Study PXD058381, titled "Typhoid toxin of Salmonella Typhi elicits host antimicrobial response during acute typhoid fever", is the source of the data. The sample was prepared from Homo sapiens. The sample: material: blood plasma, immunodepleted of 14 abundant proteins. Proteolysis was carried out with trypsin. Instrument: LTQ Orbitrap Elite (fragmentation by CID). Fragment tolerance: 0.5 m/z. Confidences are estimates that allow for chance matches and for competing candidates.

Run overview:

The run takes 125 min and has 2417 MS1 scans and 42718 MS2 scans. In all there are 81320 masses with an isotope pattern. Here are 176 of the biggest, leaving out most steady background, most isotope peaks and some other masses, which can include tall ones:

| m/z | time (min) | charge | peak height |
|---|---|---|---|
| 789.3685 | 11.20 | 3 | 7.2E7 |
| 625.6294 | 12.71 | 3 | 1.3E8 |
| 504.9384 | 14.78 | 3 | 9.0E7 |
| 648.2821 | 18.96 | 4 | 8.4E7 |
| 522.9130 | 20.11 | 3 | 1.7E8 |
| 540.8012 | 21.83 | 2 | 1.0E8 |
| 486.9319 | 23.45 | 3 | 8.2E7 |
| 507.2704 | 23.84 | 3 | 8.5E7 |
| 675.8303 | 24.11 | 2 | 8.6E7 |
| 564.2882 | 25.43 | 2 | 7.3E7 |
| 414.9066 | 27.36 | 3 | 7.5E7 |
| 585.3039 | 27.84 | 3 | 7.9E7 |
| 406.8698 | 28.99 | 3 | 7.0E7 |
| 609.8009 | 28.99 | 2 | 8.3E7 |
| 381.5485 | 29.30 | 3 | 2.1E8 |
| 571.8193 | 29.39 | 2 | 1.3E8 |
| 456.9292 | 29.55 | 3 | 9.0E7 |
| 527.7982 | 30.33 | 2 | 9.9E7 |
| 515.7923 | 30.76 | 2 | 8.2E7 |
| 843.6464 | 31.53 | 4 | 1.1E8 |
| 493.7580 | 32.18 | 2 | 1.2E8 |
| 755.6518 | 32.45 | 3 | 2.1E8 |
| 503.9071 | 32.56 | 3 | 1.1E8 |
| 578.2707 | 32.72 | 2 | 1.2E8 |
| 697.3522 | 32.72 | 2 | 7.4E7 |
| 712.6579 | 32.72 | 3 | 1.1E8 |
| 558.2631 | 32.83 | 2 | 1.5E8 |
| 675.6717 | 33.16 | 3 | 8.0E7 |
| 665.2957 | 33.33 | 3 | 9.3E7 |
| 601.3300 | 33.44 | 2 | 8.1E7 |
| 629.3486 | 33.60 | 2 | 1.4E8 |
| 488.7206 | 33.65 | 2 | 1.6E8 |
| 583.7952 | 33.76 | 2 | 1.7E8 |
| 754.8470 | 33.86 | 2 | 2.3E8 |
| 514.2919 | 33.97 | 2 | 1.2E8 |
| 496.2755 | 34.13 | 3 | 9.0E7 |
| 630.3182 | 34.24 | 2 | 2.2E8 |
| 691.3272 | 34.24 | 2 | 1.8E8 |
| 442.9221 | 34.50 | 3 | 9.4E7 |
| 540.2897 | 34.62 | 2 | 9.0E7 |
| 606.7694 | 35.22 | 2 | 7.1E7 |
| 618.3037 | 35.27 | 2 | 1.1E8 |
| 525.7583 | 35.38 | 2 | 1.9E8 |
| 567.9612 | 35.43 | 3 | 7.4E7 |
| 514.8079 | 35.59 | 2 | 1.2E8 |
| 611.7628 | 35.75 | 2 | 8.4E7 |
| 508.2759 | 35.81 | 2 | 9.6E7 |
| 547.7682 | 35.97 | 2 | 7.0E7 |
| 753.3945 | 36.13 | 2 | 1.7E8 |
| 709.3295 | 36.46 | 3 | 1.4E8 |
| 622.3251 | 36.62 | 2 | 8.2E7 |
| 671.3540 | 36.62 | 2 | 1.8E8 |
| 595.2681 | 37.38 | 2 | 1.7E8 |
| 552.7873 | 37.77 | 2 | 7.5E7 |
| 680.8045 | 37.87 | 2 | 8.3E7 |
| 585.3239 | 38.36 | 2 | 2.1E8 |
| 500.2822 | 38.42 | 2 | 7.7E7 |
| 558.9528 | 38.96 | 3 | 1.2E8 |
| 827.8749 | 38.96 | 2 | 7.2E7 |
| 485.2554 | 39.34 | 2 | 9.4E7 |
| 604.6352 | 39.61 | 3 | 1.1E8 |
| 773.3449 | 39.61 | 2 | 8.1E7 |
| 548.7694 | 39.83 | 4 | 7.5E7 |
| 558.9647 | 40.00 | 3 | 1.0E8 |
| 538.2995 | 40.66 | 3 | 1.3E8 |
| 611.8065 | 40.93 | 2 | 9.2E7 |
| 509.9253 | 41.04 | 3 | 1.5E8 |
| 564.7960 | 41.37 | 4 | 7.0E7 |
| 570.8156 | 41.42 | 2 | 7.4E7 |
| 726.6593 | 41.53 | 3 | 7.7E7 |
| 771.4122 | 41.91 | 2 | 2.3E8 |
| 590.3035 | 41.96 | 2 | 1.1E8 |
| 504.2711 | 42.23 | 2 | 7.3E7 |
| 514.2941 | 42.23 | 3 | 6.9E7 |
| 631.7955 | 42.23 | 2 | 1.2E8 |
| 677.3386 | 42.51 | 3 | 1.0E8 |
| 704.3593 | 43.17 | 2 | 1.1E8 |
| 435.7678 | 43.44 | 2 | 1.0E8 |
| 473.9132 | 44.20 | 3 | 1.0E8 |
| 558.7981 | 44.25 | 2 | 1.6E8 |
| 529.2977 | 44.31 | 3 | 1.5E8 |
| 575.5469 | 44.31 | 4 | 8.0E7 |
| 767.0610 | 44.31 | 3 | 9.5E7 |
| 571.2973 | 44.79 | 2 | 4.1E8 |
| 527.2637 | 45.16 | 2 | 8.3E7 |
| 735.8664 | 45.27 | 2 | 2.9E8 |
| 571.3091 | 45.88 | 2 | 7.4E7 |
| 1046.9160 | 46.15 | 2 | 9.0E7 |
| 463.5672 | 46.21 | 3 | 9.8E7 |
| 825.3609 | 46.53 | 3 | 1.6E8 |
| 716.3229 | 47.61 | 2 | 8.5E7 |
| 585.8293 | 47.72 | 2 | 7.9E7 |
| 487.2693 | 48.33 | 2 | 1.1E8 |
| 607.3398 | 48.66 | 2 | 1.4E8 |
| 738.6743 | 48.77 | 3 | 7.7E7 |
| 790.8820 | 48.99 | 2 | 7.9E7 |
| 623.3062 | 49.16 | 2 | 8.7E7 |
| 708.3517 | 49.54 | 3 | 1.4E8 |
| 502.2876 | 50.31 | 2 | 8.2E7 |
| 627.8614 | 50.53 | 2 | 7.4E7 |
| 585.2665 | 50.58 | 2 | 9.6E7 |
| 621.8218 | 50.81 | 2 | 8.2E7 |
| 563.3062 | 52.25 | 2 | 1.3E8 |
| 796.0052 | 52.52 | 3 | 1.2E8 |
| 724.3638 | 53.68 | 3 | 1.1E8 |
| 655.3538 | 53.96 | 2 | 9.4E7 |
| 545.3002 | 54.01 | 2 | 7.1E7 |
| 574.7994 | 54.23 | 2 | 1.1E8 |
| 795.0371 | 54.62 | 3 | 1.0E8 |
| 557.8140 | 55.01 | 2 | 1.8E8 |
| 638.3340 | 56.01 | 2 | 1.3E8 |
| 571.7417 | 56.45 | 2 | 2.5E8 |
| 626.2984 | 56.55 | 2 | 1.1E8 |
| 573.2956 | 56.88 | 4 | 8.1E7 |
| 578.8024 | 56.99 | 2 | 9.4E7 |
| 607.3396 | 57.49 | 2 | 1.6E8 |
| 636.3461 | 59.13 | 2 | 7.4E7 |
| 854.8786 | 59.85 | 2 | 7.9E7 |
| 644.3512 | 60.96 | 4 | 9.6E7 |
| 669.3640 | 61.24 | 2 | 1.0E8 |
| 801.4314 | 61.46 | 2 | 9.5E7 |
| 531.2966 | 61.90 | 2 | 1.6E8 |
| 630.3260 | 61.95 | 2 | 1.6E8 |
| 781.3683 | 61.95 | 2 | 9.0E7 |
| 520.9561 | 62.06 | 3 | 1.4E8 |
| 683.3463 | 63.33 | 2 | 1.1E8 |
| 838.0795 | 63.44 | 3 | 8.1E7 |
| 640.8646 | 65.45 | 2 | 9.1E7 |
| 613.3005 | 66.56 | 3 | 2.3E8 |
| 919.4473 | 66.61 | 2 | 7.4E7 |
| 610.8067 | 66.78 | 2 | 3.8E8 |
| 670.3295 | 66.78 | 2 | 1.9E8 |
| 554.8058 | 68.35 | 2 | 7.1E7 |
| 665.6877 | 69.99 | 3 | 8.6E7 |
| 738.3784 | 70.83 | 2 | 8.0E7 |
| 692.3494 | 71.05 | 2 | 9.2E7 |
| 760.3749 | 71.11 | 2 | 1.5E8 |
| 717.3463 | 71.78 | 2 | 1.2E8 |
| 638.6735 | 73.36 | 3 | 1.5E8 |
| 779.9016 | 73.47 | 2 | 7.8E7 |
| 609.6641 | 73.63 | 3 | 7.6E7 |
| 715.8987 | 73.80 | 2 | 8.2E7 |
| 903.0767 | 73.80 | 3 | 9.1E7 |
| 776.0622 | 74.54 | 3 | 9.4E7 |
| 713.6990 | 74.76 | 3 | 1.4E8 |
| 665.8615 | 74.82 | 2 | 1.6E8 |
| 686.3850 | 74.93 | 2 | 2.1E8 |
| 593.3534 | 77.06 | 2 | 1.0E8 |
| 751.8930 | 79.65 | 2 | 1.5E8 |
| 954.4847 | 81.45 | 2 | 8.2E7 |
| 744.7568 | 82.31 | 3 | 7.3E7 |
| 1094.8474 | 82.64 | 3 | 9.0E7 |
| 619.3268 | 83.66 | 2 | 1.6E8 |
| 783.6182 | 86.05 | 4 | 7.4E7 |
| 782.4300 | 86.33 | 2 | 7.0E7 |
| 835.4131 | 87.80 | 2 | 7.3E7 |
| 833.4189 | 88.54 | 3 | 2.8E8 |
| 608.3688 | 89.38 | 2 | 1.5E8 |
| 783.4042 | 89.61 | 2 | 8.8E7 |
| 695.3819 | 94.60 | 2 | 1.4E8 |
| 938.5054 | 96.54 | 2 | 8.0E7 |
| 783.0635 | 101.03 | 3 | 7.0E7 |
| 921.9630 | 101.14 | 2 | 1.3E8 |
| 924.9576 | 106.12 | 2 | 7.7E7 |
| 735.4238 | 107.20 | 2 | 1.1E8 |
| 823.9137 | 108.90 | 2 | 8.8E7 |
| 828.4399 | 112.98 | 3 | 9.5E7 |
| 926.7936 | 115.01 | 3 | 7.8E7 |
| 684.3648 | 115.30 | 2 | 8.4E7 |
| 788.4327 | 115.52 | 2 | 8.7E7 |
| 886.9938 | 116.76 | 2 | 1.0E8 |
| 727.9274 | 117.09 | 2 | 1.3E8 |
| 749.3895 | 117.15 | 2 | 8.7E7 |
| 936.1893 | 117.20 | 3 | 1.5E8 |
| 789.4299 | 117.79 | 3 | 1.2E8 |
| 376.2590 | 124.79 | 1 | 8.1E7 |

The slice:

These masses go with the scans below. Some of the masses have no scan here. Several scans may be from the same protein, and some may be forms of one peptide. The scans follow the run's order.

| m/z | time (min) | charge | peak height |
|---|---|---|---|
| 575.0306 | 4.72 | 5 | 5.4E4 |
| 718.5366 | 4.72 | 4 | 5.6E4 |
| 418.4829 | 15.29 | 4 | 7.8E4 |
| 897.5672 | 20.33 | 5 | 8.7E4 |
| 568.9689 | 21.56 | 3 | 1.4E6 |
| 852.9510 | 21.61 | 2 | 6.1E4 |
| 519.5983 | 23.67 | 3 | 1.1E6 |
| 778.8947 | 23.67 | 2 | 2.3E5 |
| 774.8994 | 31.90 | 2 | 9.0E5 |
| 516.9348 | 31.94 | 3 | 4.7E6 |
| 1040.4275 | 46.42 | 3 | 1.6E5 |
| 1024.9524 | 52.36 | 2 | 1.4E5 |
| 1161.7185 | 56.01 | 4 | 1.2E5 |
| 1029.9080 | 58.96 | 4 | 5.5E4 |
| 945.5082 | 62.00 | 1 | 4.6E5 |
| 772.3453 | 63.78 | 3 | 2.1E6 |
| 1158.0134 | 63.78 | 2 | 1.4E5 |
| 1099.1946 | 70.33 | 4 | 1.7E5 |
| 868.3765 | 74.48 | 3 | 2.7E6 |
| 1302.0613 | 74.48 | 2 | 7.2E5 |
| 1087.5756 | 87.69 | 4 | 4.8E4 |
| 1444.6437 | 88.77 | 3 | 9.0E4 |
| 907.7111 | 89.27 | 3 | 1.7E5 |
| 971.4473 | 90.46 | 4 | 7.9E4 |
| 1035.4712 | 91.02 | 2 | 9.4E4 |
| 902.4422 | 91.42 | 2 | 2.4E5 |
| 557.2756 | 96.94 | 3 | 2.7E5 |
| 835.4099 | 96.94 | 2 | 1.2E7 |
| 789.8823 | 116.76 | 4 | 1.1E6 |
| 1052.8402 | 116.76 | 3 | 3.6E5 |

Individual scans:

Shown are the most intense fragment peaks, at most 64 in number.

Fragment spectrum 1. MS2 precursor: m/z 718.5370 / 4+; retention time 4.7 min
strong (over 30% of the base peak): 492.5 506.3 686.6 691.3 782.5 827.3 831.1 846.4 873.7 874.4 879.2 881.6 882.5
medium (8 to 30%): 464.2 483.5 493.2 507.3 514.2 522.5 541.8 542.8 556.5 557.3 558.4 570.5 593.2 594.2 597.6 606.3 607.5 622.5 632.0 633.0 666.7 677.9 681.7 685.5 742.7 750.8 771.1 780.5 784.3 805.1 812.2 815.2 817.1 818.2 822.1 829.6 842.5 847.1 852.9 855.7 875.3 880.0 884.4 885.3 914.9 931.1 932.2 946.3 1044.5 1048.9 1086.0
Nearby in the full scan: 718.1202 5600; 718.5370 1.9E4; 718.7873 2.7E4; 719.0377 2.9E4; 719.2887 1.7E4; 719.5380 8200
Assignments: y3 +EC(+57.02)R = 464.2 | y4 +E = 593.2 | y6 +PH = 827.3 | y7 +G = 884.4 | y8 +C(+57.02) = 1044.5 | y11(2+) +GAA = 622.5 | y14(2+) +C(+57.02)QE = 831.1 | y15(2+) +T = 881.6 | y16(2+) +V = 931.1 | b8 = 874.4 | b9(2+) +H = 506.3 | b16(2+) = 879.2 | b4 or b11(2+) = 606.3 | b12(2+) or y12(2+) = 686.6 | y13(2+) or b13(2+) = 750.8 | b8 13C = 875.3
Candidates:
1) RC(+57.02)EC(+57.02)GPGGHVTC(+57.02)QEGAAC(+57.02)GPHEEC(+57.02)R, 99%

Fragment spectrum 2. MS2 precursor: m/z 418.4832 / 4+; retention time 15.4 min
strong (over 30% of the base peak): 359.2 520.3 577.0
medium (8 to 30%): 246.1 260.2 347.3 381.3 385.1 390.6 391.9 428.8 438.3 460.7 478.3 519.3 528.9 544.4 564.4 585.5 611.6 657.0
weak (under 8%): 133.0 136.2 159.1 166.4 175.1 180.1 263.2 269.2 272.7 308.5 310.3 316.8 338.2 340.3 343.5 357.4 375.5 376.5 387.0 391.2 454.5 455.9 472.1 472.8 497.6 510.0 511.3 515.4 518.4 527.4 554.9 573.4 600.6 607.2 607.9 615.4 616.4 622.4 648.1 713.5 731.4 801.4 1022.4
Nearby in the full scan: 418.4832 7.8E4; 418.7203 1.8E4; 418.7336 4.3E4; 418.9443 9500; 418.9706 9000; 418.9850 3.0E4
Assignments: y1 +R = 175.1 | y2 +A = 246.1 | y3 +L = 359.2 | y4 +C(+57.02) = 519.3 | y4(2+) = 260.2 | y6(2+) +EL = 381.3 | y8(2+) +QE = 510.0 | b6(2+) = 391.2 | b7(2+) +E = 455.9 | b8(2+) +E = 520.3 | b8(3+) = 347.3 | b9(2+) +L = 577.0 | b9(3+) = 385.1 | b10(2+) +C(+57.02) = 657.0 | b10(3+) = 438.3 | b11(2+) +L = 713.5
Candidates:
1) IVRQRQEELC(+57.02)LAR, 99%

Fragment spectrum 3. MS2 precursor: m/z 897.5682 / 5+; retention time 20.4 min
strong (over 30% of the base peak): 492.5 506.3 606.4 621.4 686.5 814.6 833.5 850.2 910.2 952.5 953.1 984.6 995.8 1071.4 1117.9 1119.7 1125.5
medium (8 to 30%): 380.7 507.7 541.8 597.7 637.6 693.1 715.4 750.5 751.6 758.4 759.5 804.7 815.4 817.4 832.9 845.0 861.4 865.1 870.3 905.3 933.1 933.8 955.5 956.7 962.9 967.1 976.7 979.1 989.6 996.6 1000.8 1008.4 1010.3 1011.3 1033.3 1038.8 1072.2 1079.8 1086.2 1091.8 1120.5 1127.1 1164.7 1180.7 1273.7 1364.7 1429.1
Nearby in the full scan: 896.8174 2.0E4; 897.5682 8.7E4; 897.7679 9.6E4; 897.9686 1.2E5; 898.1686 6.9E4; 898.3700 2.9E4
Assignments: y6 = 621.4 | y7 +H = 758.4 | y9 +AC(+57.02) = 989.6 | y10 +Q = 1117.9 | y12 +GV = 1273.7 | y12(2+) = 637.6 | y24(3+) = 910.2 | y27(3+) +EGA = 995.8 | y29(3+) +C(+57.02)Q = 1091.8 | y30(3+) +T = 1125.5 | b6(2+) = 380.7 | b7 +G = 817.4 | b9(2+) +GH = 506.3 | b12(2+) +VTC(+57.02) = 686.5 | b13(2+) +Q = 750.5 | b4 or b11(2+) = 606.4
Candidates:
1) RC(+57.02)EC(+57.02)GPGGHVTC(+57.02)QEGAAC(+57.02)GPHEEC(+57.02)RLEDGVQAC(+57.02)HATGC(+57.02)GR with an M+1 precursor, 70%
2) RC(+57.02)EC(+57.02)GPGGHVTC(+57.02)QEGAAC(+57.02)GPHEEC(+57.02)R(+0.98)LEDGVQAC(+57.02)HATGC(+57.02)GR, 10%

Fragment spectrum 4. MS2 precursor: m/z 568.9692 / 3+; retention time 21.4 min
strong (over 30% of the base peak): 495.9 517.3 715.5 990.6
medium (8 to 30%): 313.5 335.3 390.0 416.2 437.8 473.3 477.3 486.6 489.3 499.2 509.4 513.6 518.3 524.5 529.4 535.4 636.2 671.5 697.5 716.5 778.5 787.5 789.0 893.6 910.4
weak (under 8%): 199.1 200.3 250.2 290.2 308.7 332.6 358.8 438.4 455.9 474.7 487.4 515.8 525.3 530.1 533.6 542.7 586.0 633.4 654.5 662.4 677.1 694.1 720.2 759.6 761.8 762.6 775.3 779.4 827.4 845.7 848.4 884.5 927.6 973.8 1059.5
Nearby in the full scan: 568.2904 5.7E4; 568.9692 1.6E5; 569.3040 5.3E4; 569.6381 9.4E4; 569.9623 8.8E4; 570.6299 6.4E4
Assignments: y4 = 535.4 | y6 +DK = 778.5 | y6(2+) = 390.0 | y7 +D = 893.6 | y8 +P = 990.6 | y8(2+) = 495.9 | b4 = 416.2 | b5 +T = 517.3 | b7 +PT = 715.5 | b9 +PD = 927.6 | b5-H2O = 499.2 | b7-H2O = 697.5 | b9-NH3 = 910.4 | b12-H2O(2+) = 633.4 | a5 = 489.3 | b7 13C = 716.5 | y6 13C = 779.4
Candidates:
1) RTASTPTPDDKLFQK, 99%

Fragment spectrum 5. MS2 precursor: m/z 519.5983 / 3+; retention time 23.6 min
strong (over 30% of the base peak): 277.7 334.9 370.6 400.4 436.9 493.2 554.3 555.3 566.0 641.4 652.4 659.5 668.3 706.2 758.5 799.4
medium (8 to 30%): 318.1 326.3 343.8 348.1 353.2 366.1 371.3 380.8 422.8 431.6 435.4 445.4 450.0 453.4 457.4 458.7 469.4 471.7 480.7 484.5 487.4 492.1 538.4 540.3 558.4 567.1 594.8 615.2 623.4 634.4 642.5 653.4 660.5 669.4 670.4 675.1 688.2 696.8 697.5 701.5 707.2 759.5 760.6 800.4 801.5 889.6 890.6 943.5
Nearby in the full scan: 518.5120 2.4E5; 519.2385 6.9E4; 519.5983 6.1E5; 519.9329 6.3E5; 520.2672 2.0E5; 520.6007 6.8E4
Assignments: y4 = 554.3 | y4(2+) = 277.7 | y5 +N = 668.3 | y5(2+) = 334.9 | y6 +M = 799.4 | y6(2+) = 400.4 | y7(2+) +V = 450.0 | b5 = 558.4 | b6 +T = 659.5 | b7 +V = 758.5 | b8 +M = 889.6 | b8(2+) = 445.4 | b12(2+) = 706.2 | b3-NH3 = 353.2 | b5-H2O = 540.3 | b4 or y3 = 457.4 | b6 13C = 660.5 | b7 13C = 759.5 | y6 13C = 800.4 | b8 13C = 890.6
Candidates:
1) KLQSTTVMNPYM(+15.99)K, 90%
2) KLQSTTVM(+15.99)NPYMK, 5%

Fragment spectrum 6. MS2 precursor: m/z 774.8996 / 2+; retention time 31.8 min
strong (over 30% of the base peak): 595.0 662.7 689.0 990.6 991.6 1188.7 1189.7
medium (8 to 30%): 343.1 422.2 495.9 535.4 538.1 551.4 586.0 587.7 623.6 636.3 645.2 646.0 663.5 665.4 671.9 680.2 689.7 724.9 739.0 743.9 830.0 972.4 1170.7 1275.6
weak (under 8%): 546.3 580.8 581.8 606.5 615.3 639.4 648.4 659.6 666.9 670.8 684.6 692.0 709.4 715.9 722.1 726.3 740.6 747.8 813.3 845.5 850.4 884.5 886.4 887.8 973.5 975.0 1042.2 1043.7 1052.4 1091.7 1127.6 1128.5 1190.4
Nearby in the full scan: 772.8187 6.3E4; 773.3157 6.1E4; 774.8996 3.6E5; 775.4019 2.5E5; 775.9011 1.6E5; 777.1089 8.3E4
Compared with scan 4, the neutral mass is about 156.10 Da lighter. The peaks in common include scan 4's y4, y8 and y8(2+).
Assignments: y3 +FQK = 422.2 | y4 +L = 535.4 | y8 = 990.6 | y8(2+) = 495.9 | y9 +T = 1091.7 | y10 +P = 1188.7 | y10(2+) = 595.0 | y12(2+) +ST = 689.0 | b9 = 886.4 | b11 +KL = 1127.6 | y10-H2O = 1170.7 | y10-H2O(2+) = 586.0 | b4-H2O = 343.1 | y10 13C = 1189.7
Candidates:
1) TASTPTPDDKLFQK, 99%

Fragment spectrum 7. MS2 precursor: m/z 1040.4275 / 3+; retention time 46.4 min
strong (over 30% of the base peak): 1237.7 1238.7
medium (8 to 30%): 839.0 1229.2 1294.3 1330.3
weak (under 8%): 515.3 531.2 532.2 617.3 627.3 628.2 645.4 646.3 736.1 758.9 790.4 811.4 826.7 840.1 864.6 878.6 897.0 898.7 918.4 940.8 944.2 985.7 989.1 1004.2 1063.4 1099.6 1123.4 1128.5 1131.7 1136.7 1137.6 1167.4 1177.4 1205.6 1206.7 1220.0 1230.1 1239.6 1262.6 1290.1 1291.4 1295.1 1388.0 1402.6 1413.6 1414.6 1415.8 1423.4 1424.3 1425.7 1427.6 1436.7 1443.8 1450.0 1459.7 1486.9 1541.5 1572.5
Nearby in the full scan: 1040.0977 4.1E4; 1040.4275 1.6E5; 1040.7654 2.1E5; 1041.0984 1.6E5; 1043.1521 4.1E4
Assignments: y9(2+) = 531.2 | y14(2+) = 839.0 | y19(2+) = 1131.7 | y21(2+) +PD = 1237.7 | y22(2+) +I = 1294.3 | b6 = 645.4 | y12-NH3 = 1402.6 | b5-NH3 = 515.3 | b6-NH3 = 628.2 | b6 13C = 646.3
Candidates:
1) SC(+57.02)VNAIPDQC(+57.02)SPLPC(+57.02)NEDGYM(+15.99)SC(+57.02)KDGK with an M+1 precursor, 40%
2) SC(+57.02)VNAIPDQC(+57.02)SPLPC(+57.02)N(+0.98)EDGYM(+15.99)SC(+57.02)KDGK, 25%
3) SC(+57.02)VNAIPDQ(+0.98)C(+57.02)SPLPC(+57.02)NEDGYM(+15.99)SC(+57.02)KDGK, 10%

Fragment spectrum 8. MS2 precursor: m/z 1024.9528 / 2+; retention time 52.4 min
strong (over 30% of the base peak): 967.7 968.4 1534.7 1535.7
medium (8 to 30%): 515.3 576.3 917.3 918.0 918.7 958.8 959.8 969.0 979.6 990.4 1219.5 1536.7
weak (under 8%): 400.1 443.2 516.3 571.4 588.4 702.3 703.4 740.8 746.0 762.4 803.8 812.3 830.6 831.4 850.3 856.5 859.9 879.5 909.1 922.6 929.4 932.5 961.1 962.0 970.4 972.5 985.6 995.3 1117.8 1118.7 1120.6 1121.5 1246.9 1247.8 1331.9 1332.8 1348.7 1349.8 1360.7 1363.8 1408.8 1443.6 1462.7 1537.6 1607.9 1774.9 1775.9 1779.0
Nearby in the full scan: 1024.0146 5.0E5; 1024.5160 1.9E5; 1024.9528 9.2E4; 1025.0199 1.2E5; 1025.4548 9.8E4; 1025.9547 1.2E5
Assignments: y5 = 588.4 | y7 +C(+57.02)M = 879.5 | y9 +LQ = 1120.6 | y10 +V = 1219.5 | y11 +E = 1348.7 | y13 +GE = 1534.7 | y16(2+) +RQD = 967.7 | b3 +DRQ = 400.1 | b4 +D = 515.3 | b8 = 929.4 | y5-NH3 = 571.4 | y6-NH3 = 702.3 | y8-NH3 = 990.4 | y16-H2O(2+) = 958.8 | b7-H2O = 812.3 | b12-H2O = 1443.6 | b4 13C = 516.3 | y9 13C = 1121.5 | y11 13C = 1349.8 | y13 13C = 1535.7
Candidates:
1) DRQDGEEVLQC(+57.02)MPVC(+57.02)GR, 99%

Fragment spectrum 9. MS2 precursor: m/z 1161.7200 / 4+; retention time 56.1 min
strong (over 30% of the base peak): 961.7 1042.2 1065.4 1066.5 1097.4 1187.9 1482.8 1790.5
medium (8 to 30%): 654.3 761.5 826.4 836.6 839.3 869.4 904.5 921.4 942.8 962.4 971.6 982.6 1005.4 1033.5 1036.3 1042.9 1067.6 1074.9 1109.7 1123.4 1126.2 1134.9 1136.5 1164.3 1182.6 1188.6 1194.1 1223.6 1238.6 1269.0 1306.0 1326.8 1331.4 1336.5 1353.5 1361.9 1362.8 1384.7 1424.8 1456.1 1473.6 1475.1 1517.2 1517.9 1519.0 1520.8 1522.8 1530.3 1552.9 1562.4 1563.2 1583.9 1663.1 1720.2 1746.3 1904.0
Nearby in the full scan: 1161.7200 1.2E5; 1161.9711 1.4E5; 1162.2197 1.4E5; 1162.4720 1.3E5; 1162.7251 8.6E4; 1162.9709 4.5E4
Assignments: y7 = 839.3 | y9 +PE = 1065.4 | y10 +A = 1136.5 | y11 +S = 1223.6 | y12 +L = 1336.5 | y14 +PS = 1520.8 | y18(2+) = 961.7 | b14(2+) = 869.4 | b22(2+) = 1361.9 | b26(2+) = 1562.4 | b26(3+) = 1042.2 | y9 13C = 1066.5
Candidates:
1) RPDFC(+57.02)PFQC(+57.02)PAHSHYELC(+57.02)GDSC(+57.02)PGSC(+57.02)PSLSAPEGC(+57.02)ESAC(+57.02)R with an M+1 precursor, 85%

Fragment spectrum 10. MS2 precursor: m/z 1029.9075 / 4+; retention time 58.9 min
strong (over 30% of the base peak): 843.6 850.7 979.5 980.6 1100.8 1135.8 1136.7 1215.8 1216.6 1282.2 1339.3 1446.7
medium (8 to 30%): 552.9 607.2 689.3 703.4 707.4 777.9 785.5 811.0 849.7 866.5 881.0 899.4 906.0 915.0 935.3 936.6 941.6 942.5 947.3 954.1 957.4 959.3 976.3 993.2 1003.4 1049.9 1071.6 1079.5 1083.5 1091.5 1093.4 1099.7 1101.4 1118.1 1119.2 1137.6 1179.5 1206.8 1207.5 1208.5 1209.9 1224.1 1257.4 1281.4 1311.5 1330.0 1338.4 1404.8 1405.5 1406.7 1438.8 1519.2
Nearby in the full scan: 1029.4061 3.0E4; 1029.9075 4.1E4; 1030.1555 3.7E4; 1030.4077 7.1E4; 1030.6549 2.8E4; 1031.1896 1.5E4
Assignments: y5 = 607.2 | y15(2+) = 899.4 | y16(2+) +C(+57.02) = 979.5 | y19(2+) +AQL = 1135.8 | y20(2+) +C(+57.02) = 1215.8 | y20(3+) = 811.0 | y21(2+) +M = 1281.4 | b6 = 707.4 | b8 +ID = 935.3 | b11 +EC(+57.02)S = 1311.5 | b13(2+) +EN = 777.9 | b14(2+) +M = 843.6 | b18(2+) = 1079.5 | b6-H2O = 689.3 | b10-NH3 = 1207.5 | y22(2+) or b22-H2O(2+) = 1338.4 | b10-NH3 13C = 1208.5
Candidates:
1) SKSC(+57.02)EDIDEC(+57.02)SENMC(+57.02)AQLC(+57.02)VNYP(+15.99)GGYTC(+57.02)YC(+57.02)DGKK with an M+2 precursor, 85%
2) SKSC(+57.02)EDIDEC(+57.02)SENM(+15.99)C(+57.02)AQLC(+57.02)VNYPGGYTC(+57.02)YC(+57.02)DGKK with an M+2 precursor, 5%

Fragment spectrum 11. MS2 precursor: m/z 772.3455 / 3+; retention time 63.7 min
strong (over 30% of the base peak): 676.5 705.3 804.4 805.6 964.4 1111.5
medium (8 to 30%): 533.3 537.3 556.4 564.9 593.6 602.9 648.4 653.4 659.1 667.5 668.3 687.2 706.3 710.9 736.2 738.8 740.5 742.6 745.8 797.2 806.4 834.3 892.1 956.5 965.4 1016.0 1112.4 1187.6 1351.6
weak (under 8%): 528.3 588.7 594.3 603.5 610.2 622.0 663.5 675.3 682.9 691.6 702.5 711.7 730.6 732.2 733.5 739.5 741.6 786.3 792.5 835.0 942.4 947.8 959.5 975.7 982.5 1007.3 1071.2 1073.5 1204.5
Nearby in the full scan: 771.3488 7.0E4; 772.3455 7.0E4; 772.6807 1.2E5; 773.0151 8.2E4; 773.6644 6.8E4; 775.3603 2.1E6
Assignments: y4 = 533.3 | y5 +D = 648.4 | y6 +G = 705.3 | y7 +V = 804.4 | y8 +C(+57.02) = 964.4 | y9 +F = 1111.5 | y9(2+) = 556.4 | y12(2+) +DNM = 736.2 | y17(2+) = 1016.0 | b5 = 610.2 | b8 +FSD = 959.5 | b9 +N = 1073.5 | b9(2+) = 537.3 | b10 +M = 1204.5 | b10(2+) = 602.9 | b11 +F = 1351.6 | b11(2+) = 676.5 | b13(2+) +C(+57.02)V = 805.6 | b14(2+) +G = 834.3 | b15(2+) +D = 892.1 | b16(2+) +E = 956.5 | y7-H2O = 786.3 | b6-H2O = 739.5 | b8-NH3 = 942.4 | b9-H2O(2+) = 528.3 | b11-H2O(2+) = 667.5 | y6 13C = 706.3 | y8 13C = 965.4 | y9 13C = 1112.4
Candidates:
1) QRPEVFSDNMFC(+57.02)VGDETQR, 99%

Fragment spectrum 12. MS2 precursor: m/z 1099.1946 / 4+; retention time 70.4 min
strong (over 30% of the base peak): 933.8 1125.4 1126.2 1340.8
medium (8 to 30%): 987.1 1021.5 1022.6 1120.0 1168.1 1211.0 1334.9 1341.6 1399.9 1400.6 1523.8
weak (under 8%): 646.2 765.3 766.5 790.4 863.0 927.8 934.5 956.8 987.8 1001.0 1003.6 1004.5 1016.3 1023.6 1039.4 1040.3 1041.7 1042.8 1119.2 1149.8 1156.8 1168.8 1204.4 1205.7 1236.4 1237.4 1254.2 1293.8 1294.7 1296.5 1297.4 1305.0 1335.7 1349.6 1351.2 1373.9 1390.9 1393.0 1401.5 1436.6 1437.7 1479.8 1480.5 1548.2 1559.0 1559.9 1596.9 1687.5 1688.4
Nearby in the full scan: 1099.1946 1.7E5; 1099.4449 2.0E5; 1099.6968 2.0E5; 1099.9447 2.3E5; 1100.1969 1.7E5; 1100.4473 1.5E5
Assignments: y20(2+) = 1236.4 | y22(2+) +DN = 1351.2 | y23(2+) +P = 1399.9 | y23(3+) = 933.8 | y24(3+) +C(+57.02) = 987.1 | y28(3+) = 1125.4 | y30(3+) +GA = 1168.1 | b6 = 765.3 | b9 +QGA = 1021.5 | b12 +PC(+57.02)A = 1349.6 | b13 +S = 1436.6 | b9-NH3 = 1004.5 | b9 13C = 1022.6 | b13 13C = 1437.7
Candidates:
1) LYVPYEQGAPC(+57.02)ASC(+57.02)PDNC(+57.02)DDGLC(+57.02)TNGC(+57.02)KYEDLYSNC(+57.02)K, 90%

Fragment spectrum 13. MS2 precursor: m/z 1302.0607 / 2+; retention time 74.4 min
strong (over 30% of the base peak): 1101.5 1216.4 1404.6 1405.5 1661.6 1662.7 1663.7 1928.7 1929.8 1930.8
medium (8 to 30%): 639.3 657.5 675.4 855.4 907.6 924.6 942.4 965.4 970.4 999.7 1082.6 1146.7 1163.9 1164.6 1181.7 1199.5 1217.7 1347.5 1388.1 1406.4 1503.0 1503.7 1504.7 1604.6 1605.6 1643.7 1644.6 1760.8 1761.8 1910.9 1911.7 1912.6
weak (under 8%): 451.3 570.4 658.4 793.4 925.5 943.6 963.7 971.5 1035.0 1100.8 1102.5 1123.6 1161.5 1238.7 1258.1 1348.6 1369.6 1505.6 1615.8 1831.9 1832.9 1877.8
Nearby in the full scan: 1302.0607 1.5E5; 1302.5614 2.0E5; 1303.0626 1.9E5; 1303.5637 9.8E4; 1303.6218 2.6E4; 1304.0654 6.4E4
Assignments: y7 = 855.4 | y8 +D = 970.4 | y9 +M = 1101.5 | y10 +D = 1216.4 | y11 +M = 1347.5 | y12 +G = 1404.6 | y13 +V = 1503.7 | y14 +T = 1604.6 | y15 +G = 1661.6 | y16 +V = 1760.8 | y17 +A = 1831.9 | y18 +P = 1928.7 | y18(2+) = 965.4 | b8 = 675.4 | b11 +PAV = 942.4 | b12 +G = 999.7 | b13 +T = 1100.8 | b14 +V = 1199.5 | b17 +GMD = 1503.0 | b20 +MDE = 1877.8 | y15-H2O = 1643.7 | y17-H2O(2+) = 907.6 | y18-H2O = 1910.9 | y20-H2O(2+) = 1035.0 | y23-H2O(2+) = 1164.6 | b7-H2O = 570.4 | b8-H2O = 657.5 | b11-H2O = 924.6 | b13-H2O = 1082.6 | b14-H2O = 1181.7 | b15-H2O = 1238.7 | b16-H2O = 1369.6 | b18-H2O = 1615.8 | b11-H2O 13C = 925.5 | b11 13C = 943.6 | y9 13C = 1102.5 | y11 13C = 1348.6 | y12 13C = 1405.5 | y13 13C = 1504.7 | y14 13C = 1605.6 | y15-H2O 13C = 1644.6 | y15 13C = 1662.7 | y16 13C = 1761.8 | y17 13C = 1832.9 | y18 13C = 1929.8
Candidates:
1) GISTSAASPAVGTVGMDMDEDDDFSK, 99%

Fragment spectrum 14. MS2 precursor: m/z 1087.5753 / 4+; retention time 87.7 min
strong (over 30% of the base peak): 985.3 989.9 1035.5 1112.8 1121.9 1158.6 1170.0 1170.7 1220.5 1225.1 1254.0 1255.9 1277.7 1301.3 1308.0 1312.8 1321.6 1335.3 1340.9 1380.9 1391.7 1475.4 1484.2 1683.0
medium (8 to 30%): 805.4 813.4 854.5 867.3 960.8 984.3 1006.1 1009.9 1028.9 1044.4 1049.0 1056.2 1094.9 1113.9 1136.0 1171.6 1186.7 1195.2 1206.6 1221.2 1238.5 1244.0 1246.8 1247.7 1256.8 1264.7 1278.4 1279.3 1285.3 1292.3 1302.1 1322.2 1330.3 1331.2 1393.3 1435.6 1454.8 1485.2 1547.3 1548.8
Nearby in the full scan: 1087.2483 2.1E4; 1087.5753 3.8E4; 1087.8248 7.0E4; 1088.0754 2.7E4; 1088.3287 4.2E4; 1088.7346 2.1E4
Assignments: y17(2+) = 985.3 | y20(2+) +GVV = 1112.8 | y21(2+) +N(+0.98) = 1170.0 | y22(2+) +T = 1220.5 | y24(2+) +MA = 1321.6 | y26(2+) +DI = 1435.6 | y27(2+) +P = 1484.2 | y27(3+) = 989.9 | y28(2+) +E = 1548.8 | y37(3+) = 1340.9 | b13 = 1380.9 | b39(3+) = 1391.7 | y36(3+) or b25(2+) = 1308.0
Candidates:
1) NNVVSVNKEPVAEPDIMATN(+0.98)GVVHVITNVLQPPANRPQER, 50%
2) NNVVSVNKEPVAEPDIMATNGVVHVITNVLQPPANRPQER with an M+1 precursor, 15%
3) NNVVSVNKEPVAEPDIMATNGVVHVITNVLQPPAN(+0.98)RPQER, 10%
4) NNVVSVNKEPVAEPDIMATNGVVHVITN(+0.98)VLQPPANRPQER, 5%

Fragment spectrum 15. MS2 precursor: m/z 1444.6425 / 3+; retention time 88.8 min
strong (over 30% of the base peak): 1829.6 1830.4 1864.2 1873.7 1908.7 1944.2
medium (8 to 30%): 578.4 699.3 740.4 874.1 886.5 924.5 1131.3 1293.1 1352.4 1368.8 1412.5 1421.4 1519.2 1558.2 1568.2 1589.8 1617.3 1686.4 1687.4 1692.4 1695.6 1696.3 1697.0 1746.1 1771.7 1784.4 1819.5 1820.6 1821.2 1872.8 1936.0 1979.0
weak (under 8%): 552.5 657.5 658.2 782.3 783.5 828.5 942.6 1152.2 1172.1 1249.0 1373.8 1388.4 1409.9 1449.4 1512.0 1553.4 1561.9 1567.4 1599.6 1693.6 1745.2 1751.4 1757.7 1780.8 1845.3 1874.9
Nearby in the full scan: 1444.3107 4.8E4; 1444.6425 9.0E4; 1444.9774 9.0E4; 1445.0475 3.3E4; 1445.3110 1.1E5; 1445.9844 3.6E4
Assignments: y8 = 886.5 | y13 = 1561.9 | y26(2+) = 1567.4 | y29(2+) +GTV = 1695.6 | y30(2+) +V = 1745.2 | y31(2+) +A = 1780.8 | y32(2+) +P = 1829.6 | y33(2+) +S = 1872.8 | y33(3+) = 1249.0 | y34(2+) +A = 1908.7 | y35(2+) +A = 1944.2 | b11 = 942.6 | y26-H2O(2+) = 1558.2 | b8-H2O = 657.5 | b11-H2O = 924.5 | b30-H2O(2+) = 1589.8 | y33-H2O(2+) or y33-NH3(2+) = 1864.2
Candidates:
1) GISTSAASPAVGTVGMDMDEDDDFSKWN(+0.98)FYYSPQSSPDKK, 70%

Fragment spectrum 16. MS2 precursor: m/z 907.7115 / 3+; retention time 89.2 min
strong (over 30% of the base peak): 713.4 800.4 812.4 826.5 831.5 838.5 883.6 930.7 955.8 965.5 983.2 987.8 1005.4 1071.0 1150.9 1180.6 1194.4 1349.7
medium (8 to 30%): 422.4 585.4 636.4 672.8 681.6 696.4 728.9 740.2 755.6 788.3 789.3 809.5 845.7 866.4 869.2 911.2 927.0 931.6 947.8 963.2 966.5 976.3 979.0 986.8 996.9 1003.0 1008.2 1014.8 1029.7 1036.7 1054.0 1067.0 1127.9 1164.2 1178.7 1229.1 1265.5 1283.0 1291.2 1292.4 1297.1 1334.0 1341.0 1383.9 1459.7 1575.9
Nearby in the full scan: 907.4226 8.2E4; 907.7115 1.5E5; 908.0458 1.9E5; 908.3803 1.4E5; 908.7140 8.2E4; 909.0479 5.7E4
Assignments: y3 +SC(+57.02)R = 422.4 | y4 +Y = 585.4 | y5 +Q = 713.4 | y6 +V = 812.4 | y7 +A = 883.6 | b7 = 866.4 | b8 +V = 965.5 | b12 = 1459.7 | b13(2+) +D = 788.3 | b14(2+) +T = 838.5 | b16(2+) +YA = 955.8 | b17(2+) +V = 1005.4 | b19(2+) +QY = 1150.9 | b20(2+) +S = 1194.4 | y5-NH3 = 696.4 | b8 13C = 966.5
Candidates:
1) (+27.99)-GNDDHWIVDTDYDTYAVQYSC(+57.02)R, 40%

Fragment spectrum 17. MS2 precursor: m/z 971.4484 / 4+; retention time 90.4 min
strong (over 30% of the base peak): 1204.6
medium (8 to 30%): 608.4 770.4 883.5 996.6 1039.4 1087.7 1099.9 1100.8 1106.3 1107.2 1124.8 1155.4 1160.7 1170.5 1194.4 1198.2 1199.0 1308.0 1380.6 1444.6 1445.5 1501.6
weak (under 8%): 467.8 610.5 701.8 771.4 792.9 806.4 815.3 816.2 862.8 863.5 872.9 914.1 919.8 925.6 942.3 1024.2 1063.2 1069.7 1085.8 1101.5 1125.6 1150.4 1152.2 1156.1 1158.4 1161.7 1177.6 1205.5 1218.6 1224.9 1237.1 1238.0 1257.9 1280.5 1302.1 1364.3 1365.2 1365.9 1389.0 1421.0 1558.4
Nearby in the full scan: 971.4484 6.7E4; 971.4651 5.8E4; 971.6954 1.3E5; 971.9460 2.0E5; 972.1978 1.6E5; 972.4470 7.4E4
Assignments: y5 = 610.5 | y6 +C(+57.02) = 770.4 | y7 +I = 883.5 | y8 +I = 996.6 | y9 +Q = 1124.8 | y30(3+) = 1106.3 | b21(2+) = 1194.4 | b25(2+) = 1380.6 | b10-NH3 = 1177.6 | y6 13C = 771.4 | y9 13C = 1125.6
Candidates:
1) LC(+57.02)FFPFVEN(-17.03)GHSESSGQTHLEGDTVQIIC(+57.02)NTGYR, 25%
2) LC(+57.02)FFPFVENGHSESSGQ(-17.03)THLEGDTVQIIC(+57.02)NTGYR, 5%
3) LC(+57.02)FFPFVENGHSESSGQTHLEGDTVQ(-17.03)IIC(+57.02)NTGYR, 5%

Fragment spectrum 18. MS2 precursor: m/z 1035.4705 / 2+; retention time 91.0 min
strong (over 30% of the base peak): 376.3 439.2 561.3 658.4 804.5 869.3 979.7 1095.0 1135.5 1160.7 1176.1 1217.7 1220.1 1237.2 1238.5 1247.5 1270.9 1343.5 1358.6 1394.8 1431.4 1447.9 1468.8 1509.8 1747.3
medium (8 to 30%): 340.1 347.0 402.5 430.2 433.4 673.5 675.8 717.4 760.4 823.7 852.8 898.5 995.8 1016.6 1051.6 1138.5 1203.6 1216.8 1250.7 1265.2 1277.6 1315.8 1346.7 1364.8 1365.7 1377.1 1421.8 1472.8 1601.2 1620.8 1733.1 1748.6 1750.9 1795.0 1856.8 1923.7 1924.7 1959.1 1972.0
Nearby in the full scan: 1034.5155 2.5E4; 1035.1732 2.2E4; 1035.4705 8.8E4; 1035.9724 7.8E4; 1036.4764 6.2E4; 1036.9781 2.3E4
Assignments: y3 +YEK = 439.2 | y5 +DY = 717.4 | y6 +S = 804.5 | y9 +DQL = 1160.7 | y10 +S = 1247.5 | y11 +F = 1394.8 | y12 +D = 1509.8 | y14 +LQ = 1750.9 | b3 +(+27.99)-YKL = 433.4 | b4 +Q = 561.3 | b6 +DF = 823.7 | b12 = 1468.8 | b14 +YY = 1795.0 | y13-NH3 = 1620.8 | b5-H2O = 658.4
Candidates:
1) (+27.99)-YKLQDFSDQLSDYYEK, 90%

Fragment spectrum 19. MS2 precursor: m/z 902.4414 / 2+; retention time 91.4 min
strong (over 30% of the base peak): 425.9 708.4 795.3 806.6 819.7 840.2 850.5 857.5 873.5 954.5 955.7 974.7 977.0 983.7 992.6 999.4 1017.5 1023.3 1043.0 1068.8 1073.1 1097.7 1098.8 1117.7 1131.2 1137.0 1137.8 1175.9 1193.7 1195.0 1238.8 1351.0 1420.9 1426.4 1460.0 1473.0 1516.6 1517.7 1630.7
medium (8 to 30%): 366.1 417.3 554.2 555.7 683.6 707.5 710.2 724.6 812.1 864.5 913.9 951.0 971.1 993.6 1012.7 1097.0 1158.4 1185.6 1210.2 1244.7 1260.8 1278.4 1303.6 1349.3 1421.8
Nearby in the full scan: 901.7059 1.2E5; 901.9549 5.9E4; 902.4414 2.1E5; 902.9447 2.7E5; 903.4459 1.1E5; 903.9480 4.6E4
Assignments: y6 = 707.5 | y7 +V = 806.6 | y8 +W = 992.6 | y12 = 1420.9 | b6 = 683.6 | b9 +EWV = 1097.7 | b10 +Y = 1260.8 | b13 +QGA = 1516.6 | b3-H2O = 366.1 | y8 13C = 993.6 | y12 13C = 1421.8 | b13 13C = 1517.7
Candidates:
1) (+27.99)-NLQNNAEWVYQGAIR, 35%

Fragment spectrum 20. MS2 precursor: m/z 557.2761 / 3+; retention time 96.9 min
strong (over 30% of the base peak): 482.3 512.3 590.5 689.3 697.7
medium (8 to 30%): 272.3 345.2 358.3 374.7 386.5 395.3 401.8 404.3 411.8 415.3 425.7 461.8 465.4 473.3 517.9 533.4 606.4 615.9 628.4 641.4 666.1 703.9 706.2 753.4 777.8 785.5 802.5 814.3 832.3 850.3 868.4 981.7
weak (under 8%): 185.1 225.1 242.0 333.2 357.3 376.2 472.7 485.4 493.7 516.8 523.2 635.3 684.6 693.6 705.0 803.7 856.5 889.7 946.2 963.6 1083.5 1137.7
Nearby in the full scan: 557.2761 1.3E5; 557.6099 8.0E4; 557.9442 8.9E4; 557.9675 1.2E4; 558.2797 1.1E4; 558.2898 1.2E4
Assignments: y4 = 533.4 | y5 +G = 590.5 | y6 +V = 689.3 | y7 +I = 802.5 | y7(2+) = 401.8 | y8 +S = 889.7 | b5 = 684.6 | b7 +PS = 868.4 | b8 +I = 981.7 | b10 +VG = 1137.7 | y11-H2O(2+) = 615.9 | y12-H2O(2+) = 697.7 | b3-H2O = 404.3 | b7-H2O(2+) = 425.7 | b8-H2O = 963.6 | b8-H2O(2+) = 482.3 | b12-H2O(2+) = 703.9 | a6 or b13-H2O(2+) = 753.4 | y7 13C = 803.7
Candidates:
1) EEYFDPSIVGWTVK, 99%

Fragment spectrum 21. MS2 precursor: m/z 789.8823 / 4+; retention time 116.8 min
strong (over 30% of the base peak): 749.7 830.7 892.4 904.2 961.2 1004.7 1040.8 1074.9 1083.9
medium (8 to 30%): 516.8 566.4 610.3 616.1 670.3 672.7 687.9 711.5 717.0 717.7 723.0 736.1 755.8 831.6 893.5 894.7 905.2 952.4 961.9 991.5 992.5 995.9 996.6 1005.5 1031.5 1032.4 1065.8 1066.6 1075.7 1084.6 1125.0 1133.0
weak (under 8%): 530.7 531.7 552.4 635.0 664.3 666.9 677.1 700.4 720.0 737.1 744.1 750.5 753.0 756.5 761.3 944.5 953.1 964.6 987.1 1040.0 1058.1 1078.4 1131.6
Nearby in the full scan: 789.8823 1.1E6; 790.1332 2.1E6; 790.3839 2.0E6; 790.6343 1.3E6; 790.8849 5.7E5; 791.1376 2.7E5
Assignments: y5 = 700.4 | y14(2+) = 830.7 | y15(2+) +F = 904.2 | y16(2+) +N = 961.2 | y17(2+) +S = 1004.7 | y17(3+) = 670.3 | y18(2+) +A = 1040.0 | y19(2+) +S = 1083.9 | y20(2+) +V = 1133.0 | b7 = 892.4 | b8 +V = 991.5 | b9 +S = 1078.4 | b13(2+) = 749.7 | b6-H2O = 761.3 | b5 or y10(2+) = 616.1 | b7 13C = 893.5 | b8 13C = 992.5
Candidates:
1) DFHSEYIVSASNFTSQLSSQVEQFLHR, 90%

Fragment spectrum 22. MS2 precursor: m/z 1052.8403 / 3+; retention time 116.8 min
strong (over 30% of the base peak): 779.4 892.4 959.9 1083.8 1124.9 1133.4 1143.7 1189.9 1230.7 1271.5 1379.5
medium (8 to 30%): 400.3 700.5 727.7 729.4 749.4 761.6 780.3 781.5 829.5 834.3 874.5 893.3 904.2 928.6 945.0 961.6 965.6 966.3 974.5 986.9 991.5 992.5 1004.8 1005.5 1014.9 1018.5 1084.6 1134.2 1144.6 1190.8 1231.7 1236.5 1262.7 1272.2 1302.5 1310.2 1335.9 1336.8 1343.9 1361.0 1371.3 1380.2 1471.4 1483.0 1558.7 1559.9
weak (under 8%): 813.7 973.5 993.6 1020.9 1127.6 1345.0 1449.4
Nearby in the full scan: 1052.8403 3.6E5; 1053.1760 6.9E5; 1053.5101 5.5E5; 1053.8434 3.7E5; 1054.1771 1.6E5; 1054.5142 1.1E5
Same neutral mass as scan 21, at another charge and at about the same time. The peaks in common include scan 21's b7, b8, b13(2+), y5, y15(2+), y17(2+), y19(2+) and y20(2+).
Assignments: y5 = 700.5 | y6 +E = 829.5 | y7 +V = 928.6 | y9 +SQ = 1143.7 | y10 +S = 1230.7 | y11 +L = 1343.9 | y15(2+) = 904.2 | y17(2+) +SN = 1004.8 | y19(2+) +SA = 1083.8 | y20(2+) +V = 1133.4 | y21(2+) +I = 1189.9 | y22(2+) +Y = 1271.5 | y23(2+) +E = 1335.9 | y24(2+) +S = 1379.5 | y25(3+) +H = 965.6 | y26(3+) +F = 1014.9 | b3 +DFH = 400.3 | b6 +SEY = 779.4 | b7 +I = 892.4 | b8 +V = 991.5 | b11 +SAS = 1236.5 | b13(2+) +NF = 749.4 | b7-H2O = 874.5 | b8-H2O = 973.5 | b6 13C = 780.3 | b7 13C = 893.3 | b8 13C = 992.5 | y9 13C = 1144.6 | y10 13C = 1231.7 | y11 13C = 1345.0
Candidates:
1) DFHSEYIVSASNFTSQLSSQVEQFLHR, 99%

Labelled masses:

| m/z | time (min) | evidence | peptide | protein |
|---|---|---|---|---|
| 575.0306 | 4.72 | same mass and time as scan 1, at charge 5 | RC(+57.02)EC(+57.02)GPGGHVTC(+57.02)QEGAAC(+57.02)GPHEEC(+57.02)R | FCGBP |
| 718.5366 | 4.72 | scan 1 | RC(+57.02)EC(+57.02)GPGGHVTC(+57.02)QEGAAC(+57.02)GPHEEC(+57.02)R | FCGBP |
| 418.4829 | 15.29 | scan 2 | IVRQRQEELC(+57.02)LAR | RBP4 |
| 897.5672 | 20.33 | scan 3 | RC(+57.02)EC(+57.02)GPGGHVTC(+57.02)QEGAAC(+57.02)GPHEEC(+57.02)RLEDGVQAC(+57.02)HATGC(+57.02)GR with an M+1 precursor (uncertain) | FCGBP, if the peptide is right |
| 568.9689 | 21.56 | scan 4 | RTASTPTPDDKLFQK | CPN1 |
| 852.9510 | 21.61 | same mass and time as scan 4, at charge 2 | RTASTPTPDDKLFQK | CPN1 |
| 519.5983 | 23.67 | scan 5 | KLQSTTVMNPYM(+15.99)K (site uncertain) | APOB |
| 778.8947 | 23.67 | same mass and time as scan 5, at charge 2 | KLQSTTVMNPYM(+15.99)K (site uncertain) | APOB |
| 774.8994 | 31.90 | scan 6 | TASTPTPDDKLFQK | CPN1 |
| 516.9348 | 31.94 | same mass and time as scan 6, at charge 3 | TASTPTPDDKLFQK | CPN1 |
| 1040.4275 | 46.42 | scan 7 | SC(+57.02)VNAIPDQC(+57.02)SPLPC(+57.02)NEDGYM(+15.99)SC(+57.02)KDGK with an M+1 precursor (only a guess) | PROS1, if the peptide is right |
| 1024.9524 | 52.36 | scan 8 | DRQDGEEVLQC(+57.02)MPVC(+57.02)GR | C1RL |
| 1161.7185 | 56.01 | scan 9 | RPDFC(+57.02)PFQC(+57.02)PAHSHYELC(+57.02)GDSC(+57.02)PGSC(+57.02)PSLSAPEGC(+57.02)ESAC(+57.02)R with an M+1 precursor | FCGBP |
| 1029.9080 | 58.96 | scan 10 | SKSC(+57.02)EDIDEC(+57.02)SENMC(+57.02)AQLC(+57.02)VNYP(+15.99)GGYTC(+57.02)YC(+57.02)DGKK with an M+2 precursor (site uncertain) | PROS1 |
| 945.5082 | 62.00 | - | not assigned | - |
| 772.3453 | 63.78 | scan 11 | QRPEVFSDNMFC(+57.02)VGDETQR | C1RL |
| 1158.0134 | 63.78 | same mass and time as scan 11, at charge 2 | QRPEVFSDNMFC(+57.02)VGDETQR | C1RL |
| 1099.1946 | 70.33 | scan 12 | LYVPYEQGAPC(+57.02)ASC(+57.02)PDNC(+57.02)DDGLC(+57.02)TNGC(+57.02)KYEDLYSNC(+57.02)K | CRISP3 |
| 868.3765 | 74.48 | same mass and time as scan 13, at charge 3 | GISTSAASPAVGTVGMDMDEDDDFSK | APOB |
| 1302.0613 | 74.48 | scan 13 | GISTSAASPAVGTVGMDMDEDDDFSK | APOB |
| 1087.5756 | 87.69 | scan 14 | NNVVSVNKEPVAEPDIMATN(+0.98)GVVHVITNVLQPPANRPQER (only a guess) | TGFBI, if the peptide is right |
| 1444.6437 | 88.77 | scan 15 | GISTSAASPAVGTVGMDMDEDDDFSKWN(+0.98)FYYSPQSSPDKK (uncertain) | APOB, if the peptide is right |
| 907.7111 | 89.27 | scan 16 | (+27.99)-GNDDHWIVDTDYDTYAVQYSC(+57.02)R (only a guess) | RBP4, if the peptide is right |
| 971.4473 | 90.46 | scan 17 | LC(+57.02)FFPFVEN(-17.03)GHSESSGQTHLEGDTVQIIC(+57.02)NTGYR (only a guess) | CFHR1 (or a close relative), if the peptide is right |
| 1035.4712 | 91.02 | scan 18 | (+27.99)-YKLQDFSDQLSDYYEK | APOB |
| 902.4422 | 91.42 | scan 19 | (+27.99)-NLQNNAEWVYQGAIR (only a guess) | APOB, if the peptide is right |
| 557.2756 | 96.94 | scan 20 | EEYFDPSIVGWTVK | APOB |
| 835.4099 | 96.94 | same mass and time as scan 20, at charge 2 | EEYFDPSIVGWTVK | APOB |
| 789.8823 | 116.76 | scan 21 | DFHSEYIVSASNFTSQLSSQVEQFLHR | APOB |
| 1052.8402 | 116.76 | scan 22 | DFHSEYIVSASNFTSQLSSQVEQFLHR | APOB |

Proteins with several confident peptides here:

- Scans 1 and 9: 2 peptides of IgGFc-binding protein (FCGBP, Q9Y6R7). These scans cover residues 2329-2368 and 4816-4840 of its 5405 residues. Scan 3 may belong here too.
- Scans 4 and 6: 2 peptides of Carboxypeptidase N catalytic chain (CPN1, P15169). These scans cover residues 239-253 of its 458 residues.
- Scans 5, 13, 18, 20, 21 and 22: 5 peptides of Apolipoprotein B-100 (APOB, P04114). These scans cover residues 3996-4021, 4386-4399, 4420-4446, 4497-4512 and 4541-4553 of its 4563 residues. Scans 15 and 19 may belong here too.
- Scans 8 and 11: 2 peptides of Complement C1r subcomponent-like protein (C1RL, Q9NZP8). These scans cover residues 218-234 and 410-428 of its 487 residues.